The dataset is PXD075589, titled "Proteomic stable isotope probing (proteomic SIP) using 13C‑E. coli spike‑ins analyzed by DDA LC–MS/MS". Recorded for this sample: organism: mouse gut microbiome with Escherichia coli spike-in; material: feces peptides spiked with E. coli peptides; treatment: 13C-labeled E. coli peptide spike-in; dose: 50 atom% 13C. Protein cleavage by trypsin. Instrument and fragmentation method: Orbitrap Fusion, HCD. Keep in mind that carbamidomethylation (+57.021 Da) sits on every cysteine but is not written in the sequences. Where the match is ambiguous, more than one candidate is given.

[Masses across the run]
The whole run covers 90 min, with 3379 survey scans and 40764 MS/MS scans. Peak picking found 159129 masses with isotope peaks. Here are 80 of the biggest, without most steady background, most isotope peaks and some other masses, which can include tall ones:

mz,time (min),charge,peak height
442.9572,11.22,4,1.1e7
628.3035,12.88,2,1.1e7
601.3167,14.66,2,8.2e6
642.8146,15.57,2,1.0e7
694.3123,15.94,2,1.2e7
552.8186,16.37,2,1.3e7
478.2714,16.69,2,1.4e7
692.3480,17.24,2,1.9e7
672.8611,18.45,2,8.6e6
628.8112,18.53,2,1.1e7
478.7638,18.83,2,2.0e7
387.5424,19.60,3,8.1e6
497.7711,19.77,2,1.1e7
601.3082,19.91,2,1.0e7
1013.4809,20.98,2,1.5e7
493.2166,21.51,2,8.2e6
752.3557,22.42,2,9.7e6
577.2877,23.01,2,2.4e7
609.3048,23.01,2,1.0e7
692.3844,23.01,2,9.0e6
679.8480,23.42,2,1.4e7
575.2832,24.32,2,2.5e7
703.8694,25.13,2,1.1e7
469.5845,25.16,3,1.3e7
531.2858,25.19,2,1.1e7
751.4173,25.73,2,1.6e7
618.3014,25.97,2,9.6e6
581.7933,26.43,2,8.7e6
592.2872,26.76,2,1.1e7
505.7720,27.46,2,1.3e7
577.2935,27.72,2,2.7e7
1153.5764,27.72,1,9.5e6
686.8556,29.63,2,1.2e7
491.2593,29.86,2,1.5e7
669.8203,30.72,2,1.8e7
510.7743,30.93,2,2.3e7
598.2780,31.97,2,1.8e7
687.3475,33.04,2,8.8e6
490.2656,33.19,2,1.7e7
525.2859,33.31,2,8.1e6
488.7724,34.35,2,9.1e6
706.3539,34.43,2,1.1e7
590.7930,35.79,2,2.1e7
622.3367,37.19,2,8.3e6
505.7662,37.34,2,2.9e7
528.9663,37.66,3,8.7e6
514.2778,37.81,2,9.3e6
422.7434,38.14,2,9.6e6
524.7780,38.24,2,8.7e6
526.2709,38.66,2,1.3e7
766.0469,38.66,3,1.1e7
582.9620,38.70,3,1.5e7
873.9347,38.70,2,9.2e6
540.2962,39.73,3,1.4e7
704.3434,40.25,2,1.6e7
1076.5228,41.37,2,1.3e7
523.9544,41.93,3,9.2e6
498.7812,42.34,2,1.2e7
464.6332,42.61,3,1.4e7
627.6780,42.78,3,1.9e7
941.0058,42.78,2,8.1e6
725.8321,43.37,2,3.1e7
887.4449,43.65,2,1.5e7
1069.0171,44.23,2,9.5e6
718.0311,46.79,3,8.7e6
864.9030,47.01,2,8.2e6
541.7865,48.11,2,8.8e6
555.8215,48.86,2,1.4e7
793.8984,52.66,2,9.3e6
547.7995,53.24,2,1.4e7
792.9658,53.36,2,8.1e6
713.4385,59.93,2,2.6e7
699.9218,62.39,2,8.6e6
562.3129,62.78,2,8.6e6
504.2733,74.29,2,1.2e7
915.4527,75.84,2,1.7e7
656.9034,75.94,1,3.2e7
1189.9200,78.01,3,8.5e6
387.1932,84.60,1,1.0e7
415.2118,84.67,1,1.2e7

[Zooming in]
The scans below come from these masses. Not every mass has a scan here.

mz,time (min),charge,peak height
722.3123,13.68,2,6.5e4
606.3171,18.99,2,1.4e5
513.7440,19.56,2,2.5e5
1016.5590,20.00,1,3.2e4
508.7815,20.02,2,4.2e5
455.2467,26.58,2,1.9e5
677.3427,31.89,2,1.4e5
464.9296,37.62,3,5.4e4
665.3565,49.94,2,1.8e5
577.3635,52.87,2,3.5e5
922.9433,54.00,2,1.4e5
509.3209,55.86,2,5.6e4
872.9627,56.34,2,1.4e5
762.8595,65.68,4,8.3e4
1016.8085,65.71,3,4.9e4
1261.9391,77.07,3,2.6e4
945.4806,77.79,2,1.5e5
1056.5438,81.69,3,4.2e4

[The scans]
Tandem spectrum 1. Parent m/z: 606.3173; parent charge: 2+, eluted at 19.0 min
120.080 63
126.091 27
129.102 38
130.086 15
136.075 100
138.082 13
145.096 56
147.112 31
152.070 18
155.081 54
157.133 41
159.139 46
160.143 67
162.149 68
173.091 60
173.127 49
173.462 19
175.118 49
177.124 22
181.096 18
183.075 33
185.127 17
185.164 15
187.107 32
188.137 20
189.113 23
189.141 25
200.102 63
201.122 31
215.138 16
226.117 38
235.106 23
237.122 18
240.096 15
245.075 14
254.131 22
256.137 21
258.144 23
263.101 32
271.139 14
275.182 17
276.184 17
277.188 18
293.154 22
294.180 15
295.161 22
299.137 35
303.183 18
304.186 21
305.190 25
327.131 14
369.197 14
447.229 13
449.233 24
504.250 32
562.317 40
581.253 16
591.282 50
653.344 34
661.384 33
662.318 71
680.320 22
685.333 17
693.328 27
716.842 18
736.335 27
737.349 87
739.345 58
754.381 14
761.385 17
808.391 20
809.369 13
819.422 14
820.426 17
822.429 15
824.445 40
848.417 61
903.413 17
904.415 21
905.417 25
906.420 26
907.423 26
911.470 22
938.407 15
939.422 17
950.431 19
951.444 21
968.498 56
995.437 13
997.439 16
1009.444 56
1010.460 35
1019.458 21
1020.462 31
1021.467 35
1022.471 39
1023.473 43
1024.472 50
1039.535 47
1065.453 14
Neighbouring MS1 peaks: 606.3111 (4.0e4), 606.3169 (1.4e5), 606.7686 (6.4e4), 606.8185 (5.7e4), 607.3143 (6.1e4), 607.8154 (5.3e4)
What each peak is:
| m/z | ion |
|---|---|
| 147.112 | y1 +K |
| 449.233 | y4 +NST |
| 562.317 | y5 +L |
| 661.384 | y6 +V |
| 824.445 | y7 +Y |
| 911.470 | y8 +S |
| 968.498 | y9 +G |
| 1039.535 | y10 +A |
| 173.091 | b2 +AT |
| 129.102 | y1-H2O |
| 130.086 | y1-NH3 |
| 155.081 | b2-H2O |
| 226.117 | b3-H2O |
| 145.096 | a2 |
| 136.075 | Imm-Y |
What it could be:
1. ATAGSYVLNSTK [high, 99%]

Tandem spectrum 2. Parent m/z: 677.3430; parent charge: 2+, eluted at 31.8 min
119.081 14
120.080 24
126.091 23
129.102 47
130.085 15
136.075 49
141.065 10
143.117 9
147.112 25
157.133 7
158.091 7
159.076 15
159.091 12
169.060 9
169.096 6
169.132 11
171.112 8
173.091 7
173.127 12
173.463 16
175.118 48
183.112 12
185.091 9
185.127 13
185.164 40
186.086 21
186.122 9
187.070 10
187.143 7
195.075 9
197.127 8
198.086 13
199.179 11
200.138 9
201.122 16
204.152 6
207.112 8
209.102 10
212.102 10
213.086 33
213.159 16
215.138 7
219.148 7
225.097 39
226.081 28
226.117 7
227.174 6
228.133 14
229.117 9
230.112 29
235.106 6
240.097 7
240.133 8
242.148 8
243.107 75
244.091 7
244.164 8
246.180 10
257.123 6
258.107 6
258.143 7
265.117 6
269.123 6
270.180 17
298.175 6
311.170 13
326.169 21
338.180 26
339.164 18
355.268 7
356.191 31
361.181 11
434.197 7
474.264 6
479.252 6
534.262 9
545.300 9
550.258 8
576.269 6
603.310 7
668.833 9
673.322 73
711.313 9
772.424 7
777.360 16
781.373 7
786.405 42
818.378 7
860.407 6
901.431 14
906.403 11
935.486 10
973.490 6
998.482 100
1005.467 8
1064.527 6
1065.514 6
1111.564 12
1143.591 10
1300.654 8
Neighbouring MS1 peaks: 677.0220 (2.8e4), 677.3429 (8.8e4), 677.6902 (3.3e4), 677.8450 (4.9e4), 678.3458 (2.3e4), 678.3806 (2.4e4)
What each peak is:
| m/z | ion |
|---|---|
| 175.118 | y1 +R |
| 434.197 | y4 +SGD |
| 576.269 | y6 +AA |
| 673.322 | y7 +P |
| 786.405 | y8 +L |
| 901.431 | y9 +D |
| 998.482 | y10 +P |
| 1111.564 | y11 +I |
| 243.107 | b2 +QN |
| 356.191 | b3 +I |
| 1064.527 | b11 |
| 158.091 | y1-NH3 |
| 225.097 | b2-H2O |
| 226.081 | b2-NH3 |
| 338.180 | b3-H2O |
| 339.164 | b3-NH3 |
| 550.258 | b5-H2O |
| 212.102 | internal AAS-H2O |
| 230.112 | internal AAS |
| 240.133 | internal PAA |
| 326.169 | internal IPD |
What it could be:
1. QNIPDLPAASGDR [high, 99%]

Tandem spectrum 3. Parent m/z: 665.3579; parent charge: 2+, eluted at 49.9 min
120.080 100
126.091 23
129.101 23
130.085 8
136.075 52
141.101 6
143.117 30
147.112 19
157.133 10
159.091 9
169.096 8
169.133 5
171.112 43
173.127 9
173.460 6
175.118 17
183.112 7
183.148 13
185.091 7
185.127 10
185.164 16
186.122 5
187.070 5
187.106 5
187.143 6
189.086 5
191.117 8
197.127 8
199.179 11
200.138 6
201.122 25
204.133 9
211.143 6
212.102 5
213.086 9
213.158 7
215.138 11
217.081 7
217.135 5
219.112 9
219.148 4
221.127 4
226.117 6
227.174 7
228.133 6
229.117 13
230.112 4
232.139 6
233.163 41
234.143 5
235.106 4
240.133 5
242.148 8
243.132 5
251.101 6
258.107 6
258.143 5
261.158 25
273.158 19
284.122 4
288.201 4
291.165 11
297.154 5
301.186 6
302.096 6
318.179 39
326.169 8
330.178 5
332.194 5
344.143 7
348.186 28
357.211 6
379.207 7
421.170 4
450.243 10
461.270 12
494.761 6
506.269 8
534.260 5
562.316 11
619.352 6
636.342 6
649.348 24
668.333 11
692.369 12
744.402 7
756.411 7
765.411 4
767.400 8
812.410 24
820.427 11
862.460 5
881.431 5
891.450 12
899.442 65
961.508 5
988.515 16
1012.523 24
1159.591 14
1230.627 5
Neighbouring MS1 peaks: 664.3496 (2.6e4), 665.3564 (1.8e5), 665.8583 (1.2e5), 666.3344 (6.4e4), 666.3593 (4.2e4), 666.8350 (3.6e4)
What each peak is:
| m/z | ion |
|---|---|
| 147.112 | y1 +K |
| 204.133 | y2 +G |
| 291.165 | y3 +S |
| 348.186 | y4 +G |
| 461.270 | y5 +L |
| 562.316 | y6 +T |
| 649.348 | y7 +S |
| 812.410 | y8 +Y |
| 899.442 | y9 +S |
| 1012.523 | y10 +L |
| 1159.591 | y11 +F |
| 1230.627 | y12 +A |
| 171.112 | b2 +VA |
| 318.179 | b3 +F |
| 129.101 | y1-H2O |
| 130.085 | y1-NH3 |
| 186.122 | y2-H2O |
| 187.106 | y2-NH3 |
| 330.178 | y4-H2O |
| 881.431 | y9-H2O |
| 143.117 | a2 |
| 173.127 | internal LS-CO |
| 183.112 | internal LS-H2O |
| 187.143 | internal TL-CO |
| 189.086 | internal ST |
| 191.117 | internal AF-CO |
| 197.127 | internal TL-H2O |
| 201.122 | internal LS |
| 215.138 | internal TL |
| 219.112 | internal AF |
| 233.163 | internal FL-CO |
| 240.133 | internal LGS-H2O |
| 251.101 | internal SY |
| 258.143 | internal LGS |
| 261.158 | internal FL |
| 332.194 | internal AFL |
| 120.080 | Imm-F |
| 136.075 | Imm-Y |
What it could be:
1. VAFLSYSTLGSGK [high, 99%]

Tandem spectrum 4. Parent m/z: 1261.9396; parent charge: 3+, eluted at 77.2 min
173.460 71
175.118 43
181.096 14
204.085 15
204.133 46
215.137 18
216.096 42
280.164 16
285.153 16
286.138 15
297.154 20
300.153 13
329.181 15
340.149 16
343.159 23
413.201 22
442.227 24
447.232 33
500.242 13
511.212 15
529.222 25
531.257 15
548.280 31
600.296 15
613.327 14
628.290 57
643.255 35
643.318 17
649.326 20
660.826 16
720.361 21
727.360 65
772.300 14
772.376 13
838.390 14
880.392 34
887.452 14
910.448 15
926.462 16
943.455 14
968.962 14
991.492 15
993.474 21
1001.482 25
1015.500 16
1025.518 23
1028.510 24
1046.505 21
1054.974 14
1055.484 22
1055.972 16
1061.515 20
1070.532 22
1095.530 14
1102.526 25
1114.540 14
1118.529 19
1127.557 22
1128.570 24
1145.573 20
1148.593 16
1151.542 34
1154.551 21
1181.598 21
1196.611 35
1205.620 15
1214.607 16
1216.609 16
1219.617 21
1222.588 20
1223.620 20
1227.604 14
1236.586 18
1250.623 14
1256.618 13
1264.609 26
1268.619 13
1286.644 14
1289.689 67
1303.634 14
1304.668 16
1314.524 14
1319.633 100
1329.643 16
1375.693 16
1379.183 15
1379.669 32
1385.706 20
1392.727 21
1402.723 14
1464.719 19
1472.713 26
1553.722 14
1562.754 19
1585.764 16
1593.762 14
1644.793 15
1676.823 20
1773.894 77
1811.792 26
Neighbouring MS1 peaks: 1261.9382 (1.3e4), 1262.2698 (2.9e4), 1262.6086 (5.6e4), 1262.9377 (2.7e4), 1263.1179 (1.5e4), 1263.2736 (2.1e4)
What each peak is:
| m/z | ion |
|---|---|
| 204.133 | y2 +GK |
| 447.232 | y4 +GW |
| 548.280 | y5 +T |
| 649.326 | y6 +T |
| 720.361 | y7 +A |
| 880.392 | y8 +C |
| 993.474 | y9 +L |
| 1151.542 | y11 +GT |
| 1222.588 | y12 +A |
| 1319.633 | y13 +P |
| 1811.792 | y17 |
| 1054.974 | y20 2+ +PTV |
| 1046.505 | b10 |
| 1145.573 | b11 +V |
| 1303.634 | b13 +SA |
| 1402.723 | b14 +V |
| 1562.754 | b15 +C |
| 531.257 | y5-NH3 |
| 1102.526 | y21-H2O 2+ |
| 1028.510 | b10-H2O |
| 1127.557 | b11-H2O |
| 1214.607 | b12-H2O |
| 297.154 | internal PAQ |
| 413.201 | internal PTVD |
| 643.255 | internal PTVDDD |
| 1055.484 | y20 2+ isotope |
| 1128.570 | b11-H2O isotope |
What it could be:
1. LATPAQFSETVSAVCLPTVDDDFPAGTLCATTGWGK [fairly high, 90%]

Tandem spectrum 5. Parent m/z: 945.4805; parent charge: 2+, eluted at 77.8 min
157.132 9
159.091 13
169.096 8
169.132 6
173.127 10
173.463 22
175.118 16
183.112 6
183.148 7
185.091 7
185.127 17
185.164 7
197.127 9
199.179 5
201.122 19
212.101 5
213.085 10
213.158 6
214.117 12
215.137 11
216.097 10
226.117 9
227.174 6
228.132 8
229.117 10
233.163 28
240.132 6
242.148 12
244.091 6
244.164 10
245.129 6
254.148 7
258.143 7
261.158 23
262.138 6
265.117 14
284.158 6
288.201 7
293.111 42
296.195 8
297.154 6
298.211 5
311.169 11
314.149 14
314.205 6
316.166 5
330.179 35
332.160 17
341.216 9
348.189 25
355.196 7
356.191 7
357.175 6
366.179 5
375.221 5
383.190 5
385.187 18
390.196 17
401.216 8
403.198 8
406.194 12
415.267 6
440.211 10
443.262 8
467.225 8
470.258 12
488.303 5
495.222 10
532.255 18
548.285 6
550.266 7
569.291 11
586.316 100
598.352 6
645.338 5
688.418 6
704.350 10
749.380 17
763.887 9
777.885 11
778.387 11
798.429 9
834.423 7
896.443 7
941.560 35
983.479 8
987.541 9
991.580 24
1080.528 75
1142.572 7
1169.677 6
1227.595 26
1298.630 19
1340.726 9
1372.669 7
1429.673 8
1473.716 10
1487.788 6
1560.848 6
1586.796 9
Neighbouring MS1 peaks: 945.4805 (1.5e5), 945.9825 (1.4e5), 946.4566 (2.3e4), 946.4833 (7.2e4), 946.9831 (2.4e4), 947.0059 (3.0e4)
What each peak is:
| m/z | ion |
|---|---|
| 390.196 | y3 +NEK |
| 586.316 | y5 +PV |
| 749.380 | y6 +Y |
| 896.443 | y7 +F |
| 983.479 | y8 +S |
| 1080.528 | y9 +P |
| 1227.595 | y10 +F |
| 1298.630 | y11 +A |
| 1429.673 | y12 +M |
| 261.158 | b2 +FL |
| 348.189 | b3 +S |
| 258.143 | y2-H2O |
| 569.291 | y5-NH3 |
| 532.255 | y9-NH3 2+ |
| 330.179 | b3-H2O |
| 443.262 | b4-H2O |
| 645.338 | b6-H2O |
| 233.163 | a2 |
| 296.195 | internal LSL-H2O |
| 311.169 | internal PVN |
| 314.149 | internal SLM-H2O |
| 314.205 | internal LSL |
| 316.166 | internal LMA |
| 332.160 | internal SLM |
| 403.198 | internal SLMA |
| 440.211 | internal PVNE |
| 495.222 | internal PSFY |
What it could be:
1. FLSLMAFPSFYPVNEK [high, 99%]

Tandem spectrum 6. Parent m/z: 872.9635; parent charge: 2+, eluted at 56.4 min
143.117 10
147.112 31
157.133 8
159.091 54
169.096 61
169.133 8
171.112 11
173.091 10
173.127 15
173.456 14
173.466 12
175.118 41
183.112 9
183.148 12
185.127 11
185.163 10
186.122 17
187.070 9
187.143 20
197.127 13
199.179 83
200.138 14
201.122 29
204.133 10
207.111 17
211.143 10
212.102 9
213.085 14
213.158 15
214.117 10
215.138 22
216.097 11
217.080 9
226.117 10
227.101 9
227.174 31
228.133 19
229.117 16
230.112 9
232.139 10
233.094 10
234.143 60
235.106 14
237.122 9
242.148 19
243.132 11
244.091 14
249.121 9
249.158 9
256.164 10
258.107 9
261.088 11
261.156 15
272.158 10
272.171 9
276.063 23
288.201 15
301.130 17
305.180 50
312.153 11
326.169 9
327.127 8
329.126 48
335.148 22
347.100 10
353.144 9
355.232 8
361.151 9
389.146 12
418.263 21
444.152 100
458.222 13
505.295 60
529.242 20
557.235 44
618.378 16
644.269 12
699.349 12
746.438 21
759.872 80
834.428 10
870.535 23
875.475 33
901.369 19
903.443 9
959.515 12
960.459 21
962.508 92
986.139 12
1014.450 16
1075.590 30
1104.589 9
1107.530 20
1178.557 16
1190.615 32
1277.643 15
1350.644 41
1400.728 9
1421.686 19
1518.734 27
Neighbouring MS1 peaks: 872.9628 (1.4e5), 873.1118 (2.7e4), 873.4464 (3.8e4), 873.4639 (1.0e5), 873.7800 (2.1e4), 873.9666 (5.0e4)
What each peak is:
| m/z | ion |
|---|---|
| 147.112 | y1 +K |
| 234.143 | y2 +S |
| 305.180 | y3 +A |
| 418.263 | y4 +L |
| 505.295 | y5 +S |
| 618.378 | y6 +I |
| 746.438 | y7 +Q |
| 875.475 | y8 +E |
| 962.508 | y9 +S |
| 1075.590 | y10 +I |
| 1190.615 | y11 +D |
| 1350.644 | y12 +C |
| 1421.686 | y13 +A |
| 1518.734 | y14 +P |
| 759.872 | y14 2+ |
| 227.174 | b2 +LI |
| 199.179 | a2 |
| 272.158 | internal SLA |
| 329.126 | internal PAC |
| 347.100 | internal ACD |
| 389.146 | internal CDI |
| 444.152 | internal PACD |
| 458.222 | internal ISEQ |
| 557.235 | internal PACDI |
| 644.269 | internal PACDIS |
What it could be:
1. LIPACDISEQISLASK [high, 99%]

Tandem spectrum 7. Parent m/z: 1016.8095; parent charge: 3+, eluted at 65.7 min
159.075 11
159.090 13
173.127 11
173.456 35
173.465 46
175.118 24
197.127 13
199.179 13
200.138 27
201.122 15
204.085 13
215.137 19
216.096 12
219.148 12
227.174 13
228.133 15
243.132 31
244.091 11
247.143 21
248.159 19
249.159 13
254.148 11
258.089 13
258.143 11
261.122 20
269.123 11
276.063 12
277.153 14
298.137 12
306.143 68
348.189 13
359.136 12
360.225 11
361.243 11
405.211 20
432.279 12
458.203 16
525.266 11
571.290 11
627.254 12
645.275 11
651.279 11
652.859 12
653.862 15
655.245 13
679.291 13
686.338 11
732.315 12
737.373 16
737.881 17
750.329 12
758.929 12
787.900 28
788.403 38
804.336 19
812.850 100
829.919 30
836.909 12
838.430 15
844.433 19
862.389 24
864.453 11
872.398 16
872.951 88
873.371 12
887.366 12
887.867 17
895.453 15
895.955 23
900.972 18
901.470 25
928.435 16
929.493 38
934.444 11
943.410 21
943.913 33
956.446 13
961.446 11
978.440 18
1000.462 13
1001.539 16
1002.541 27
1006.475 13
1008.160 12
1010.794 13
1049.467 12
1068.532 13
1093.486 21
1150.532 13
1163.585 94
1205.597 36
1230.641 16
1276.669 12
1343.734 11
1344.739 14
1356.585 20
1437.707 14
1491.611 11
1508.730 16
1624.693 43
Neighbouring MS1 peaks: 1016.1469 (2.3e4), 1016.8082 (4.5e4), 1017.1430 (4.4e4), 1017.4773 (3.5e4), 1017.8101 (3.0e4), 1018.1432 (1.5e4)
What each peak is:
| m/z | ion |
|---|---|
| 248.159 | y2 +TK |
| 361.243 | y3 +L |
| 432.279 | y4 +A |
| 1163.585 | y10 |
| 1276.669 | y11 +L |
| 836.909 | y15 2+ |
| 276.063 | b2 +DC |
| 655.245 | b5 +IEH |
| 1491.611 | b13 |
| 943.410 | b17 2+ |
| 627.254 | a5 |
| 1010.794 | p-H2O 3+ |
| 943.913 | b17 2+ isotope |
What it could be:
1. DCIEHGFSSVMIDGSHLPYEENVALTK [fairly high, 90%]

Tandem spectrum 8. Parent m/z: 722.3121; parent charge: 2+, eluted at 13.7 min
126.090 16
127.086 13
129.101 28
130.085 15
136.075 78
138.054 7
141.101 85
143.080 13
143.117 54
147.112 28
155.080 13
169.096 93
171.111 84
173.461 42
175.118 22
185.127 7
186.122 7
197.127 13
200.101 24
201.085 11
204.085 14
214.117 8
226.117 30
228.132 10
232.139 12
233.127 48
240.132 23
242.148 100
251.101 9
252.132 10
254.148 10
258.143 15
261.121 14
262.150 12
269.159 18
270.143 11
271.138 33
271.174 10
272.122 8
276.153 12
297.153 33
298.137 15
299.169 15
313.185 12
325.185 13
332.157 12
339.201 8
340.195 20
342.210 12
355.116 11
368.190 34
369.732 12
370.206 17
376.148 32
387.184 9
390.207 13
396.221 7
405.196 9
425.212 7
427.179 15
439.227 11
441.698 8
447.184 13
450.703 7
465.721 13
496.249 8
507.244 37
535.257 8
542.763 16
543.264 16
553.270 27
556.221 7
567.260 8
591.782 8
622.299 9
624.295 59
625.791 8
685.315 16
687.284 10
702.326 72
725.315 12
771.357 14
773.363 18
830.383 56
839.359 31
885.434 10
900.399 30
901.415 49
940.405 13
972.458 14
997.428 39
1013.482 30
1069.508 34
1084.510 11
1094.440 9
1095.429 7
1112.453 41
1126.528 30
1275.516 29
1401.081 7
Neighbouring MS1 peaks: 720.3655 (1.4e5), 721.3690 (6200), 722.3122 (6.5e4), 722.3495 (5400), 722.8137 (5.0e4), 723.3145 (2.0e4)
What each peak is:
| m/z | ion |
|---|---|
| 175.118 | y1 +R |
| 262.150 | y2 +S |
| 390.207 | y3 +Q |
| 553.270 | y4 +Y |
| 725.315 | y6 +GD |
| 839.359 | y7 +N |
| 940.405 | y8 +T |
| 997.428 | y9 +G |
| 1112.453 | y10 +D |
| 1275.516 | y11 +Y |
| 169.096 | b2 +AP |
| 332.157 | b3 +Y |
| 447.184 | b4 +D |
| 535.257 | y4-H2O |
| 1094.440 | y10-H2O |
| 1095.429 | y10-NH3 |
| 141.101 | a2 |
| 376.148 | internal PYD |
| 136.075 | Imm-Y |
What it could be:
1. APYDGTNGDYQSR [high, 99%]

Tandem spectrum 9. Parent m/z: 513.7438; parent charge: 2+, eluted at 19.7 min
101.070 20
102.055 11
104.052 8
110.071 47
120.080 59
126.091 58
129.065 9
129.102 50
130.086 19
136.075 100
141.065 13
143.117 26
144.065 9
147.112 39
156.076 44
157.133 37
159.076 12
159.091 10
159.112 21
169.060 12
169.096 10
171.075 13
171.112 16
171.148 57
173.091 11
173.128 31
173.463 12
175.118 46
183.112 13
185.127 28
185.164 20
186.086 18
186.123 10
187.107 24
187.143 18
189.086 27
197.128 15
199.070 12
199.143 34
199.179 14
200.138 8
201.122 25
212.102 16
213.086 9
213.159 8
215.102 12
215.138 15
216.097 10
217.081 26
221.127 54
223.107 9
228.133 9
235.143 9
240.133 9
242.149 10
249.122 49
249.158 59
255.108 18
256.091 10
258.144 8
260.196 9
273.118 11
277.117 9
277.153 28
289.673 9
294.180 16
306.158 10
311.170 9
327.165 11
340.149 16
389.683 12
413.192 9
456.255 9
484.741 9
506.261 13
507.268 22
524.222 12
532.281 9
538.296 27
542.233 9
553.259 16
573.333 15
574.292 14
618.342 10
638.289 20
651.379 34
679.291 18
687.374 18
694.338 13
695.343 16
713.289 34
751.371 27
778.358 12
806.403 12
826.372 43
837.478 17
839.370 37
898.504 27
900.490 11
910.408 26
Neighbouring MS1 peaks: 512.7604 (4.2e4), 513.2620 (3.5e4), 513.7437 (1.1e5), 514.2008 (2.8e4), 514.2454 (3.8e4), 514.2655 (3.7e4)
What each peak is:
| m/z | ion |
|---|---|
| 156.076 | y1 +H |
| 413.192 | y3 +WA |
| 542.233 | y4 +E |
| 679.291 | y5 +H |
| 340.149 | y5 2+ |
| 778.358 | y6 +V |
| 389.683 | y6 2+ |
| 249.122 | b2 +TF |
| 524.222 | y4-H2O |
| 221.127 | a2 |
| 102.055 | Imm-E |
| 110.071 | Imm-H |
| 120.080 | Imm-F |
| 159.091 | Imm-W |
What it could be:
1. TFVHEWAH [medium, 65%]

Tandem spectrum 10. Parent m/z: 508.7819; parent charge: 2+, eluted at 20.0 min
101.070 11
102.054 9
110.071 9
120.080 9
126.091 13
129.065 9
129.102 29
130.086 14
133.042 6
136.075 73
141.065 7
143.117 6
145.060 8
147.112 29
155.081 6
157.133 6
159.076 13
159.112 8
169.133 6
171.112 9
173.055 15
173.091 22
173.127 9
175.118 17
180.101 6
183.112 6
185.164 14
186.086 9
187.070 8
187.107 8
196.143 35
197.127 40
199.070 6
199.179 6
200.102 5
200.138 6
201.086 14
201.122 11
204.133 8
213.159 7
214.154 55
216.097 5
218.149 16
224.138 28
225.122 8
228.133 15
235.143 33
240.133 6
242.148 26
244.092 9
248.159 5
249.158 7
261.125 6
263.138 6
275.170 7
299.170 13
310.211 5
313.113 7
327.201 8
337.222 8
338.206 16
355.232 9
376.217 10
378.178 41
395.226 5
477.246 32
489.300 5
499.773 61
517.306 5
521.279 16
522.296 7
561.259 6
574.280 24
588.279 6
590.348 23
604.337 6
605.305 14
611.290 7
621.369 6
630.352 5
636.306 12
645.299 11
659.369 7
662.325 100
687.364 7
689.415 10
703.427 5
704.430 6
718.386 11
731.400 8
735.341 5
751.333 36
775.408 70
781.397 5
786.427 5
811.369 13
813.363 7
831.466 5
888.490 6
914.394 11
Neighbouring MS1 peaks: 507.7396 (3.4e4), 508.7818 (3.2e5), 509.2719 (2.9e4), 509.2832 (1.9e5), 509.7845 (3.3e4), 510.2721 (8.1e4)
What each peak is:
| m/z | ion |
|---|---|
| 147.112 | y1 +K |
| 218.149 | y2 +A |
| 378.178 | y3 +C |
| 477.246 | y4 +V |
| 605.305 | y5 +Q |
| 662.325 | y6 +G |
| 775.408 | y7 +L |
| 888.490 | y8 +L |
| 242.148 | b2 +QL |
| 355.232 | b3 +L |
| 129.102 | y1-H2O |
| 130.086 | y1-NH3 |
| 200.138 | y2-H2O |
| 201.122 | y2-NH3 |
| 588.279 | y5-NH3 |
| 645.299 | y6-NH3 |
| 224.138 | b2-H2O |
| 225.122 | b2-NH3 |
| 337.222 | b3-H2O |
| 338.206 | b3-NH3 |
| 395.226 | b4-NH3 |
| 522.296 | b5-H2O |
| 621.369 | b6-H2O |
| 781.397 | b7-H2O |
| 101.070 | a1 |
| 214.154 | a2 |
| 499.773 | p-H2O 2+ |
| 143.117 | internal LG-CO |
| 171.112 | internal LG |
| 186.086 | internal GQ |
| 228.133 | internal QV |
| 299.170 | internal LGQ |
| 133.042 | Imm-C(cam) |
What it could be:
1. QLLGQVCAK [high, 99%]

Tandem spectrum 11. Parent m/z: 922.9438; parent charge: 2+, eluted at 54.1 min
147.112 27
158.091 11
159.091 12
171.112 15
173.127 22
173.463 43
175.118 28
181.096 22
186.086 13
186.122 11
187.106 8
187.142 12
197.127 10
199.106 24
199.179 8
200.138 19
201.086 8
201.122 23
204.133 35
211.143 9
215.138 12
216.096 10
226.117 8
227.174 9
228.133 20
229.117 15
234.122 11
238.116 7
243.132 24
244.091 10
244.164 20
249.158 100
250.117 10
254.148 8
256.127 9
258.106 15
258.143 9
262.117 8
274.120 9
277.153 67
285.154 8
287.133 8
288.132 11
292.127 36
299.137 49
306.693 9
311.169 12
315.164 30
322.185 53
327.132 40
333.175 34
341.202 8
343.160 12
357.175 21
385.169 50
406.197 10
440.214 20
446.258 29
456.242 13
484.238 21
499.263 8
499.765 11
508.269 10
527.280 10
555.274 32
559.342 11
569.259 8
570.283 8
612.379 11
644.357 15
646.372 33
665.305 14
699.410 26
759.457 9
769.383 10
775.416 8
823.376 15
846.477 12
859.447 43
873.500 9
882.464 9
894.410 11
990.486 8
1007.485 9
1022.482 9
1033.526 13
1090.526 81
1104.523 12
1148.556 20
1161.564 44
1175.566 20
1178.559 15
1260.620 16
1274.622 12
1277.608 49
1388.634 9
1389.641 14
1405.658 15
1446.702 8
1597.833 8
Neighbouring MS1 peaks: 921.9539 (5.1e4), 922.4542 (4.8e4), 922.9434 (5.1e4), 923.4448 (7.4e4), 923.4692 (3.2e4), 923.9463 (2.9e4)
What each peak is:
| m/z | ion |
|---|---|
| 147.112 | y1 +K |
| 204.133 | y2 +G |
| 333.175 | y3 +E |
| 446.258 | y4 +L |
| 559.342 | y5 +L |
| 646.372 | y6 +S |
| 759.457 | y7 +L |
| 873.500 | y8 +N |
| 1033.526 | y9 +C |
| 1148.556 | y10 +D |
| 1277.608 | y11 +Q(deam) |
| 1405.658 | y12 +Q |
| 277.153 | b2 +IY |
| 440.214 | b3 +Y |
| 186.122 | y2-H2O |
| 187.106 | y2-NH3 |
| 315.164 | y3-H2O |
| 1388.634 | y12-NH3 |
| 249.158 | a2 |
| 1389.641 | y12-NH3 isotope |
What it could be:
1. IYYQQ(deam)DCNLSLLEGK [fairly high, 90%]
2. IYYQ(deam)QDCNLSLLEGK [very low, 10%]

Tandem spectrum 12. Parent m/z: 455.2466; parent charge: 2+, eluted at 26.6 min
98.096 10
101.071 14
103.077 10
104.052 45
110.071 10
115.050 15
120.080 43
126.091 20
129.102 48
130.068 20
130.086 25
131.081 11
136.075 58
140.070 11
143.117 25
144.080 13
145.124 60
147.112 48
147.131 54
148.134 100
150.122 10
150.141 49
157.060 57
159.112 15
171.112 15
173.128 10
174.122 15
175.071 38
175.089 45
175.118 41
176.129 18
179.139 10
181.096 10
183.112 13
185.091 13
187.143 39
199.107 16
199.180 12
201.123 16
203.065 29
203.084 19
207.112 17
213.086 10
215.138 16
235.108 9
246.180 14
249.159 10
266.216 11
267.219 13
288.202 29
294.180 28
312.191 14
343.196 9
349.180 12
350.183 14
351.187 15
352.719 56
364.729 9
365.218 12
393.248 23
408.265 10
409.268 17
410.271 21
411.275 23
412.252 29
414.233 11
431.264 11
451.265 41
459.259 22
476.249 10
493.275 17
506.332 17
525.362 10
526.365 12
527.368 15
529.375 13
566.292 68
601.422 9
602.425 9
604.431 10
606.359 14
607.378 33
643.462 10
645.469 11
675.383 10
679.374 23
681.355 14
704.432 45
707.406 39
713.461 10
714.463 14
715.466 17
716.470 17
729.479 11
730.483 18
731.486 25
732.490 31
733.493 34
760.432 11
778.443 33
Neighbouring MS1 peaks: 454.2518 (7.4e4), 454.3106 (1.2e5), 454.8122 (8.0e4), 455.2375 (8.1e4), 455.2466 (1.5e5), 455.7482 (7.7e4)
What each peak is:
| m/z | ion |
|---|---|
| 147.112 | y1 +K |
| 294.180 | y2 +F |
| 365.218 | y3 +A |
| 493.275 | y4 +Q |
| 606.359 | y5 +I |
| 707.406 | y6 +T |
| 778.443 | y7 +A |
| 203.084 | b2 +MA |
| 129.102 | y1-H2O |
| 130.086 | y1-NH3 |
| 476.249 | y4-NH3 |
| 760.432 | y7-H2O |
| 175.089 | a2 |
| 101.071 | Imm-Q |
| 104.052 | Imm-M |
| 120.080 | Imm-F |
What it could be:
1. MATIQAFK [high, 99%]

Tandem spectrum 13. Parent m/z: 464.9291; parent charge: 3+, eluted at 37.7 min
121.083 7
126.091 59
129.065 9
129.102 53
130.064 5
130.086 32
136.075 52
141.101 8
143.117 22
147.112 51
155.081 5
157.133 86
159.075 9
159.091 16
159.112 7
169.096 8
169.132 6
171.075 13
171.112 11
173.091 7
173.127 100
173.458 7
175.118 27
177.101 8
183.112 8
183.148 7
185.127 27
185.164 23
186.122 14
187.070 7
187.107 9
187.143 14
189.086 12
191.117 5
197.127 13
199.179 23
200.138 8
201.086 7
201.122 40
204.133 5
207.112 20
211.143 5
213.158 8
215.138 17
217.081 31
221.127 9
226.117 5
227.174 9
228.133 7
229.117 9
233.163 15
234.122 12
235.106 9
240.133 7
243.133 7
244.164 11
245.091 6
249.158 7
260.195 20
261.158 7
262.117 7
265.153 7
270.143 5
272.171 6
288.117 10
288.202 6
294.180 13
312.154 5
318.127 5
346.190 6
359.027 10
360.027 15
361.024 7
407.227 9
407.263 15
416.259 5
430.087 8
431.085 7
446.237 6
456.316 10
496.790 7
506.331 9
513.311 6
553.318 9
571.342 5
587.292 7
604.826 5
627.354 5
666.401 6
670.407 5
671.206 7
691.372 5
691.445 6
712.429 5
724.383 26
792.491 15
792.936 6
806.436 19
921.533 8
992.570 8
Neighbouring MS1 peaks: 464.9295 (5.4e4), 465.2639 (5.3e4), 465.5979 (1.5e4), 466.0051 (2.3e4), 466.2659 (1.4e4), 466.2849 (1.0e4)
What each peak is: nothing assigned
What it could be: unknown

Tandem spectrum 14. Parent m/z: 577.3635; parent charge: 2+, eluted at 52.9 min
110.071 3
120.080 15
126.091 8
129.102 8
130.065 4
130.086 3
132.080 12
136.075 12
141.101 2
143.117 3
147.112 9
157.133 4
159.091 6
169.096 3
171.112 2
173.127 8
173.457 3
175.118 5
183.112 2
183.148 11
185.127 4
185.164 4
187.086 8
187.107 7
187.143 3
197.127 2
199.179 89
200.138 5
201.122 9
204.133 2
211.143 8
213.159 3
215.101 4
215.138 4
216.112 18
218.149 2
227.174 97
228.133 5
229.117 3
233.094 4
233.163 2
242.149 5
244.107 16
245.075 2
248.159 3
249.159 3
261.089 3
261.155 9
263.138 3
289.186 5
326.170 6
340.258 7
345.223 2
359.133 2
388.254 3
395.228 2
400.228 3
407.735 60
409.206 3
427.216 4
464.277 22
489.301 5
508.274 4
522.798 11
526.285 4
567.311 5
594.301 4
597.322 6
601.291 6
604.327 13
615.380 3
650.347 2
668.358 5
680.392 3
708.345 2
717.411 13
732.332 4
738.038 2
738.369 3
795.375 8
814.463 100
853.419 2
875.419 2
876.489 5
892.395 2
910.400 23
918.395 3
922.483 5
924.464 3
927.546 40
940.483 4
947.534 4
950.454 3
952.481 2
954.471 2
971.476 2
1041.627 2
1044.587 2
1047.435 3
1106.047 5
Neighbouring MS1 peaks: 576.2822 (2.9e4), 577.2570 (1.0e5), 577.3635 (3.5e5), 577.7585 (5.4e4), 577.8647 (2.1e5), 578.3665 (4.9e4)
What each peak is:
| m/z | ion |
|---|---|
| 147.112 | y1 +K |
| 218.149 | y2 +A |
| 289.186 | y3 +A |
| 388.254 | y4 +V |
| 489.301 | y5 +T |
| 604.327 | y6 +D |
| 717.411 | y7 +I |
| 814.463 | y8 +P |
| 407.735 | y8 2+ |
| 927.546 | y9 +L |
| 464.277 | y9 2+ |
| 227.174 | b2 +LI |
| 340.258 | b3 +L |
| 129.102 | y1-H2O |
| 130.086 | y1-NH3 |
| 200.138 | y2-H2O |
| 201.122 | y2-NH3 |
| 199.179 | a2 |
| 143.117 | internal VA-CO |
| 171.112 | internal VA |
| 183.148 | internal LP-CO |
| 211.143 | internal LP |
| 229.117 | internal ID |
| 242.149 | internal VAA |
| 326.170 | internal PID |
| 427.216 | internal PIDT |
| 526.285 | internal PIDTV |
| 597.322 | internal PIDTVA |
What it could be:
1. LILPIDTVAAK [high, 99%]

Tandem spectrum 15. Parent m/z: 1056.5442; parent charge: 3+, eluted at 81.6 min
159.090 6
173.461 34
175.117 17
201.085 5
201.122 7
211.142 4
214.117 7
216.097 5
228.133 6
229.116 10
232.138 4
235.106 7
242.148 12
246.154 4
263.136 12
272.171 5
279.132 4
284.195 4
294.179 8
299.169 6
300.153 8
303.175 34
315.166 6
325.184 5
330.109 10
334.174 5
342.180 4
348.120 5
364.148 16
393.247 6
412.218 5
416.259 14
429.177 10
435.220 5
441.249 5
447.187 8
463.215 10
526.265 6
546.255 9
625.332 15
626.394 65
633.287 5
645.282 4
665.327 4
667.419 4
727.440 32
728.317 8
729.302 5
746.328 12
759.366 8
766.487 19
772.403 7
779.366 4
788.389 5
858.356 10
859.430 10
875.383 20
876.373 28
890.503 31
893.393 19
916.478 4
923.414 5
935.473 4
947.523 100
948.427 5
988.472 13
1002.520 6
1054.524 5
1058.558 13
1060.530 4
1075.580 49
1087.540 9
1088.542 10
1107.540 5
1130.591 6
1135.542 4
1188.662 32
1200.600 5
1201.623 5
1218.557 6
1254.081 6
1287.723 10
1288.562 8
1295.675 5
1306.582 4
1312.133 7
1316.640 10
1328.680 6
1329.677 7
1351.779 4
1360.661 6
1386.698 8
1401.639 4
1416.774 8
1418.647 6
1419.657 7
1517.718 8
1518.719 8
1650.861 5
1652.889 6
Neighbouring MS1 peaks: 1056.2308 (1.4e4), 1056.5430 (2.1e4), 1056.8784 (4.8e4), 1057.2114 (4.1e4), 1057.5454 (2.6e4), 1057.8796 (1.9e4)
What each peak is:
| m/z | ion |
|---|---|
| 175.117 | y1 +R |
| 246.154 | y2 +A |
| 303.175 | y3 +G |
| 416.259 | y4 +I |
| 626.394 | y6 +PI |
| 727.440 | y7 +T |
| 890.503 | y8 +Y |
| 947.523 | y9 +G |
| 1075.580 | y10 +Q |
| 1188.662 | y11 +L |
| 1287.723 | y12 +V |
| 1416.774 | y13 +E |
| 1650.861 | y15 +YA |
| 214.117 | b2 +VN |
| 315.166 | b3 +T |
| 645.282 | b6 +DTN |
| 746.328 | b7 +T |
| 893.393 | b8 +F |
| 1418.647 | b13 |
| 1517.718 | b14 +V |
| 1058.558 | y10-NH3 |
| 728.317 | b7-H2O |
| 729.302 | b7-NH3 |
| 875.383 | b8-H2O |
| 876.373 | b8-NH3 |
| 201.085 | internal AE |
| 201.122 | internal EV-CO |
| 211.142 | internal PI |
| 216.097 | internal NT |
| 229.116 | internal EV |
| 235.106 | internal YA |
| 242.148 | internal LQ |
| 263.136 | internal VY |
| 284.195 | internal IIG |
| 299.169 | internal LQG |
| 300.153 | internal AEV |
| 334.174 | internal VYA |
| 342.180 | internal PMI |
| 364.148 | internal YAE |
| 441.249 | internal PMIV |
| 463.215 | internal VYAE |
| 526.265 | internal PSPMI |
| 625.332 | internal PSPMIV |
| 1419.657 | b13 isotope |
| 1518.719 | b14 isotope |
What it could be:
1. VNTDTNTFPSPMIVYAEVLQGYTPIIGAR [high, 99%]

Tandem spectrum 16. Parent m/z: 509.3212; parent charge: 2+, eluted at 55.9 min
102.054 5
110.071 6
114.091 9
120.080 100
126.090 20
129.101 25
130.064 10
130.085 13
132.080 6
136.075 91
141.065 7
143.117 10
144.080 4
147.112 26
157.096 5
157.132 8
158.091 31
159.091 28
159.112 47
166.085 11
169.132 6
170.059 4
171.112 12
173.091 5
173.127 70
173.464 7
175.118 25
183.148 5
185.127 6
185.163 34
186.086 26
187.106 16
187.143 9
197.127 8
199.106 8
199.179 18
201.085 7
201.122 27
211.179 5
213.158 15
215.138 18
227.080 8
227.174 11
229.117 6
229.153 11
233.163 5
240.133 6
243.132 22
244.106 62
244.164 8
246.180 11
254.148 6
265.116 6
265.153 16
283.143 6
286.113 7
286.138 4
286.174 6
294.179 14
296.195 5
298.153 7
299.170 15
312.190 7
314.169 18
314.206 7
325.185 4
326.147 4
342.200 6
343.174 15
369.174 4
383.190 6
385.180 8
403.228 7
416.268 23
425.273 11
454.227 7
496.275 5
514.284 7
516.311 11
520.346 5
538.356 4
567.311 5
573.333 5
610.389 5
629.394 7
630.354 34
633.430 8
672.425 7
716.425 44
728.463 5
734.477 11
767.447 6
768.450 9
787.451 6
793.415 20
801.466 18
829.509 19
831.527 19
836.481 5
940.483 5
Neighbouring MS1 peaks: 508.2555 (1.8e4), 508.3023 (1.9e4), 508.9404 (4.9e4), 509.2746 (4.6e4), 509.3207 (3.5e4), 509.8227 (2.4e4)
What each peak is:
| m/z | ion |
|---|---|
| 147.112 | y1 +K |
| 294.179 | y2 +F |
| 520.346 | y4 +II |
| 633.430 | y5 +L |
| 734.477 | y6 +T |
| 831.527 | y7 +P |
| 416.268 | y7 2+ |
| 187.106 | b2 +SV |
| 129.101 | y1-H2O |
| 130.085 | y1-NH3 |
| 159.112 | a2 |
| 120.080 | Imm-F |
What it could be:
1. SVPTLIIFK [fairly high, 90%]
Further peaks fit a co-eluting peptide: SIIEAAFYGNNVVK [z=3] - b2 201.122, y2 246.180, b3 314.206, b5 514.284, y5 573.333, y6 630.354, y7 793.415, y8 940.483

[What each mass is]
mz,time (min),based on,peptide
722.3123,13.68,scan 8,APYDGTNGDYQSR
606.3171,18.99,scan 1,ATAGSYVLNSTK
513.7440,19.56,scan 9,TFVHEWAH (uncertain)
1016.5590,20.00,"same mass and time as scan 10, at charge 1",QLLGQVCAK
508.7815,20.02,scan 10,QLLGQVCAK
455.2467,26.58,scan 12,MATIQAFK
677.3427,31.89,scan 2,QNIPDLPAASGDR
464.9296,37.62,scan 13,unlabelled
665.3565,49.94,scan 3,VAFLSYSTLGSGK
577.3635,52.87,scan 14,LILPIDTVAAK
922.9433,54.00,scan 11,IYYQQ(deam)DCNLSLLEGK (site uncertain)
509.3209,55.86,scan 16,SVPTLIIFK
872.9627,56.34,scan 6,LIPACDISEQISLASK
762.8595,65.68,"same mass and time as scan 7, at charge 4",DCIEHGFSSVMIDGSHLPYEENVALTK
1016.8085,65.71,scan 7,DCIEHGFSSVMIDGSHLPYEENVALTK
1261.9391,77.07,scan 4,LATPAQFSETVSAVCLPTVDDDFPAGTLCATTGWGK
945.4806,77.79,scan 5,FLSLMAFPSFYPVNEK
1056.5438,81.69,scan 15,VNTDTNTFPSPMIVYAEVLQGYTPIIGAR